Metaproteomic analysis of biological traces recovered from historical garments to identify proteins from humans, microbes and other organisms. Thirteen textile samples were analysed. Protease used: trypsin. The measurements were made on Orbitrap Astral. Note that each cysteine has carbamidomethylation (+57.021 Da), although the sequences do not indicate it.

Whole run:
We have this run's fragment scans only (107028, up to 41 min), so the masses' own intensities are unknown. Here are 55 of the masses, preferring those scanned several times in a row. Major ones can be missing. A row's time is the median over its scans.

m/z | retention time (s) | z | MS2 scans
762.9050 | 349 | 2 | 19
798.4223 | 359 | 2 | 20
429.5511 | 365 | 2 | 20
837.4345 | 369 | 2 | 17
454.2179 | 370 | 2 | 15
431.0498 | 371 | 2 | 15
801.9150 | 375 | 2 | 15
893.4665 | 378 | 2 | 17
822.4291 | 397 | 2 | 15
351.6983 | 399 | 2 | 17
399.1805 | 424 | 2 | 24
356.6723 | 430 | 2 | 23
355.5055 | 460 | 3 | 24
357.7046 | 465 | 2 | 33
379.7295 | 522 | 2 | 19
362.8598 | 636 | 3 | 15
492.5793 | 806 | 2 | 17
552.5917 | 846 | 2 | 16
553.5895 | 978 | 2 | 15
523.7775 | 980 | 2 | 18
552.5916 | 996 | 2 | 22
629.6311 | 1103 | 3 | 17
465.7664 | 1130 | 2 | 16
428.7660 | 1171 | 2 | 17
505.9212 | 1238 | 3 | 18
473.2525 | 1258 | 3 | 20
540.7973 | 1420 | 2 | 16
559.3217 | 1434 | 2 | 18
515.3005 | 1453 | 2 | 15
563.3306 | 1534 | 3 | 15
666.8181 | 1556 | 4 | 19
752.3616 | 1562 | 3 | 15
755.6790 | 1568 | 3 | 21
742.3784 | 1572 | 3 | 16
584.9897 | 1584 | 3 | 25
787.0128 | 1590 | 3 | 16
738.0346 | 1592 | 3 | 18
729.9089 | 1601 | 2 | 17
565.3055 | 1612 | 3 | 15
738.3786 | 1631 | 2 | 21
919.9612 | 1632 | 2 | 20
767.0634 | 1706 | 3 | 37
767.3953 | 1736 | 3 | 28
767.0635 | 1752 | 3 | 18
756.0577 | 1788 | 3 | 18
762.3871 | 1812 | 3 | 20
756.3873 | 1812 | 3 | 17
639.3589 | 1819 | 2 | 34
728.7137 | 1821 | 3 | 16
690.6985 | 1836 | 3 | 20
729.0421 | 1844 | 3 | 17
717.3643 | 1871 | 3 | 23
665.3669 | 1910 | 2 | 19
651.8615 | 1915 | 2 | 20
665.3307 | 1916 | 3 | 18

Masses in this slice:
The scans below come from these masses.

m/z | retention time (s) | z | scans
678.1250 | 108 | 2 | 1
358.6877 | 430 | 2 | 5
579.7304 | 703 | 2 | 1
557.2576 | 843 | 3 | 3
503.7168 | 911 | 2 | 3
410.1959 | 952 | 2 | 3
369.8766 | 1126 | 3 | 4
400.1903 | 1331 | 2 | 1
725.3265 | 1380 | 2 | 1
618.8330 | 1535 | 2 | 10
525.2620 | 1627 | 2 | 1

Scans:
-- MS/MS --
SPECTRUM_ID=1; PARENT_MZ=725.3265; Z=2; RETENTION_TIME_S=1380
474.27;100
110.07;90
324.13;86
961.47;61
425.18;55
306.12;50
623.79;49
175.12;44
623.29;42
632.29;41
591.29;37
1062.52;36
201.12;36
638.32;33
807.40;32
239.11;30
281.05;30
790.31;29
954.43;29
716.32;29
What each peak is:
175.12	y1 +R
474.27	y4 +IGE
807.40	y7 +FAD
954.43	y8 +M(+15.99)
632.29	y11 2+ +HTA
324.13	b3 +GEH
425.18	b4 +T
961.47	y9-CH4SO
1062.52	y10-CH4SO
623.29	y11-H2O 2+
306.12	b3-H2O
716.32	parent-H2O 2+
239.11	internal HT
110.07	imm(H)
623.79	y11-H2O 2+ isotope
Match: GEHTAM(+15.99)FADIGER
ID confidence: firm, 99%

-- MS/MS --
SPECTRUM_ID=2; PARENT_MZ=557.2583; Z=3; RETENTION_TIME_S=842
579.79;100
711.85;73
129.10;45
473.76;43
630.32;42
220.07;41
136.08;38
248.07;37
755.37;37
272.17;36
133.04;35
What each peak is:
473.76	y8 2+
579.79	y10 2+ +PD
630.32	y11 2+ +T
711.85	y12 2+ +Y
755.37	y13 2+ +S
248.07	b2 +CS
133.04	a1
220.07	a2
136.08	imm(Y)
Match: CSYTPDQGSTRIER
ID confidence: good, 90%

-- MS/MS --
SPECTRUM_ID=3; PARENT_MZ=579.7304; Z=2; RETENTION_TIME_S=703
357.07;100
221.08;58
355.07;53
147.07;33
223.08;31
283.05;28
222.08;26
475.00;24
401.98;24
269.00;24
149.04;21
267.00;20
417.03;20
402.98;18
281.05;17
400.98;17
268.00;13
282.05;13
What each peak is: none made
Match: not identified

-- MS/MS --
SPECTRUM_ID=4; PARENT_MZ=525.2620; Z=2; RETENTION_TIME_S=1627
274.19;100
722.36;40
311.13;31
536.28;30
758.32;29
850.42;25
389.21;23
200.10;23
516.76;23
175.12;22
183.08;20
What each peak is:
175.12	y1 +R
274.19	y2 +V
389.21	y3 +D
536.28	y4 +F
722.36	y5 +W
850.42	y6 +Q
200.10	b2 +QA
183.08	b2-NH3
311.13	b3-NH3
758.32	b6-H2O
Match: QAQWFDVR
ID confidence: firm, 99%

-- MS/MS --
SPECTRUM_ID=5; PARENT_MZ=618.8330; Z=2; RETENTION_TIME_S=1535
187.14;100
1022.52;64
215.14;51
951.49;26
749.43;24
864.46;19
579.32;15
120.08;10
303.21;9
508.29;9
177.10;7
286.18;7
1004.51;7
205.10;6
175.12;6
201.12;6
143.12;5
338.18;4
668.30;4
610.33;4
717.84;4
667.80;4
What each peak is: none made
Match: unknown

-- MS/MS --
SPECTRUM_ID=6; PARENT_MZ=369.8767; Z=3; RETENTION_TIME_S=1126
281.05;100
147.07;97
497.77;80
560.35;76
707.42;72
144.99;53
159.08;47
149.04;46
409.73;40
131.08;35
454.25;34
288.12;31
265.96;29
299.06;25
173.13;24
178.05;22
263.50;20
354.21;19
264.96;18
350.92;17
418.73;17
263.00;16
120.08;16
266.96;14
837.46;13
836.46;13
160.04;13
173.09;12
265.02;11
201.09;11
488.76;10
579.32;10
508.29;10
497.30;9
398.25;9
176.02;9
What each peak is:
560.35	y5
707.42	y6 +F
354.21	y6 2+
836.46	y7 +E
418.73	y7 2+
454.25	y8 2+ +A
497.77	y9 2+ +S
409.73	y7-H2O 2+
488.76	y9-H2O 2+
173.13	a2
288.12	internal SAE
120.08	imm(F)
837.46	y7 isotope
Match: LSAEFGSLRK
ID confidence: good, 85%

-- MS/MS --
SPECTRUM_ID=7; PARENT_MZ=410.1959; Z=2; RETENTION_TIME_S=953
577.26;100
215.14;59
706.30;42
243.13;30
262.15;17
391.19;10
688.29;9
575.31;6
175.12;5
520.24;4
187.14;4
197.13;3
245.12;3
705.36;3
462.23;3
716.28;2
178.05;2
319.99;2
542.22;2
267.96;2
What each peak is:
175.12	y1 +R
262.15	y2 +S
391.19	y3 +E
577.26	y5 +EG
706.30	y6 +E
243.13	b2 +LE
245.12	y2-NH3
688.29	y6-H2O
215.14	a2
Match: LEEGESR
ID confidence: good, 95%

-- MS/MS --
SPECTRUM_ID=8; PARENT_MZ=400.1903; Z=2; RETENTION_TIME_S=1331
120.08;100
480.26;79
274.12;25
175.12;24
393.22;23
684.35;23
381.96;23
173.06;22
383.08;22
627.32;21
What each peak is:
175.12	y1 +R
393.22	y3 +AF
480.26	y4 +S
627.32	y5 +F
684.35	y6 +G
173.06	b2 +DG
120.08	imm(F)
Match: DGFSAFR
ID confidence: good, 90%

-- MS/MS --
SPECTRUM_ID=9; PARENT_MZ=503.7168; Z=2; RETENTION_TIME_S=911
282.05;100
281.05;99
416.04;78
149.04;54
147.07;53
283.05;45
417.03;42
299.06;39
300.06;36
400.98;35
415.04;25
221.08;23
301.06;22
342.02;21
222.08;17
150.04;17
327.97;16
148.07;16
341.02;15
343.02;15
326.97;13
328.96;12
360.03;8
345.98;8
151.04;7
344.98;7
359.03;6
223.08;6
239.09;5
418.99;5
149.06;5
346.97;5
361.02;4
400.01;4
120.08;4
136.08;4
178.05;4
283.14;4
What each peak is: none made
Match: unassigned

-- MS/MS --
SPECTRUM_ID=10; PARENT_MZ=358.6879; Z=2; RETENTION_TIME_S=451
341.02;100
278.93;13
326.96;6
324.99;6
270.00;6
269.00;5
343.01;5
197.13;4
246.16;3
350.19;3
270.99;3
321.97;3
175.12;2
What each peak is: none made
Match: no reliable match

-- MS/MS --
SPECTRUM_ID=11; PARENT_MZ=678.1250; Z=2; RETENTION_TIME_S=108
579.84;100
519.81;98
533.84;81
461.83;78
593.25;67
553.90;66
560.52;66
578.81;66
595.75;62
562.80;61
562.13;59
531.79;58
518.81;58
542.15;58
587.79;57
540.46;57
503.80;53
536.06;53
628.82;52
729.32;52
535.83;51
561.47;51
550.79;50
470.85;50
What each peak is: none made
Match: no reliable match

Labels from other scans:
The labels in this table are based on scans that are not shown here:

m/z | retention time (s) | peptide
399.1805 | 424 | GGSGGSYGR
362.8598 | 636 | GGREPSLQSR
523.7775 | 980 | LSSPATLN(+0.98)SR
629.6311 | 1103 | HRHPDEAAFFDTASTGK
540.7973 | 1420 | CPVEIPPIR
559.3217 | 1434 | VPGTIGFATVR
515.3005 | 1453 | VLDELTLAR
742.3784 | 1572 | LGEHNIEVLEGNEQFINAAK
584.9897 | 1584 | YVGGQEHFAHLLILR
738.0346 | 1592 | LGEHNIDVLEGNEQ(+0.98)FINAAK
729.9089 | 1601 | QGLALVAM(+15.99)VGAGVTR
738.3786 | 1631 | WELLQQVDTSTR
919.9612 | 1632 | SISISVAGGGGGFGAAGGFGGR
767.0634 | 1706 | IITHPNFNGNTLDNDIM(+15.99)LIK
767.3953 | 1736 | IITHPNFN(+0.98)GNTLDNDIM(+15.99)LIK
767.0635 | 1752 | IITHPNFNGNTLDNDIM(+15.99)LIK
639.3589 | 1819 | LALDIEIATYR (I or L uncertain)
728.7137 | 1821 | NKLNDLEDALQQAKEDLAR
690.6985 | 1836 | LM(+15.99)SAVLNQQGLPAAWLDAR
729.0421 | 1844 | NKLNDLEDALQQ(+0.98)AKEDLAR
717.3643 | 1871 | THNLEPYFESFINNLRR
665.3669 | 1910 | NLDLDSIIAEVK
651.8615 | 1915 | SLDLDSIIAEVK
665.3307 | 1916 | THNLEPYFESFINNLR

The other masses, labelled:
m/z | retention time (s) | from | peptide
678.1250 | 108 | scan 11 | unassigned
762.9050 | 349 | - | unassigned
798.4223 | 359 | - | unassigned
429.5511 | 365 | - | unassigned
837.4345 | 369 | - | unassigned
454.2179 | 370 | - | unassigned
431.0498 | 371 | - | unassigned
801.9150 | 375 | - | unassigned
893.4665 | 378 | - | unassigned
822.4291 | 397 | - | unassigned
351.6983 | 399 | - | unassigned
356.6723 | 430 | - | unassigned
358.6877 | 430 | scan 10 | unassigned
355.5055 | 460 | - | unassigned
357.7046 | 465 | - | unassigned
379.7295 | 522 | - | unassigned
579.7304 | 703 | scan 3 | unassigned
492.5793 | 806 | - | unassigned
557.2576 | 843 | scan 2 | CSYTPDQGSTRIER
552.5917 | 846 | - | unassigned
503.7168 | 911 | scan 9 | unassigned
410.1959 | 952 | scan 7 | LEEGESR
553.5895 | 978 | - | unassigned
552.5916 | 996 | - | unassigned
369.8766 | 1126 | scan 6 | LSAEFGSLRK
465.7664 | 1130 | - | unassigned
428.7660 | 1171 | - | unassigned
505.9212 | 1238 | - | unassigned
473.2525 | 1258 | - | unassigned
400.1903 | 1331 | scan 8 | DGFSAFR
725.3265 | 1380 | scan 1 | GEHTAM(+15.99)FADIGER
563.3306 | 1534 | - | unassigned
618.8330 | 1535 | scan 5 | unassigned
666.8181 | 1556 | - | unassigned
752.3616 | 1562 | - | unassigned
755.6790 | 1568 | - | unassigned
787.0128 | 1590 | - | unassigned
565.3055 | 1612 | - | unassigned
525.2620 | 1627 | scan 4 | QAQWFDVR
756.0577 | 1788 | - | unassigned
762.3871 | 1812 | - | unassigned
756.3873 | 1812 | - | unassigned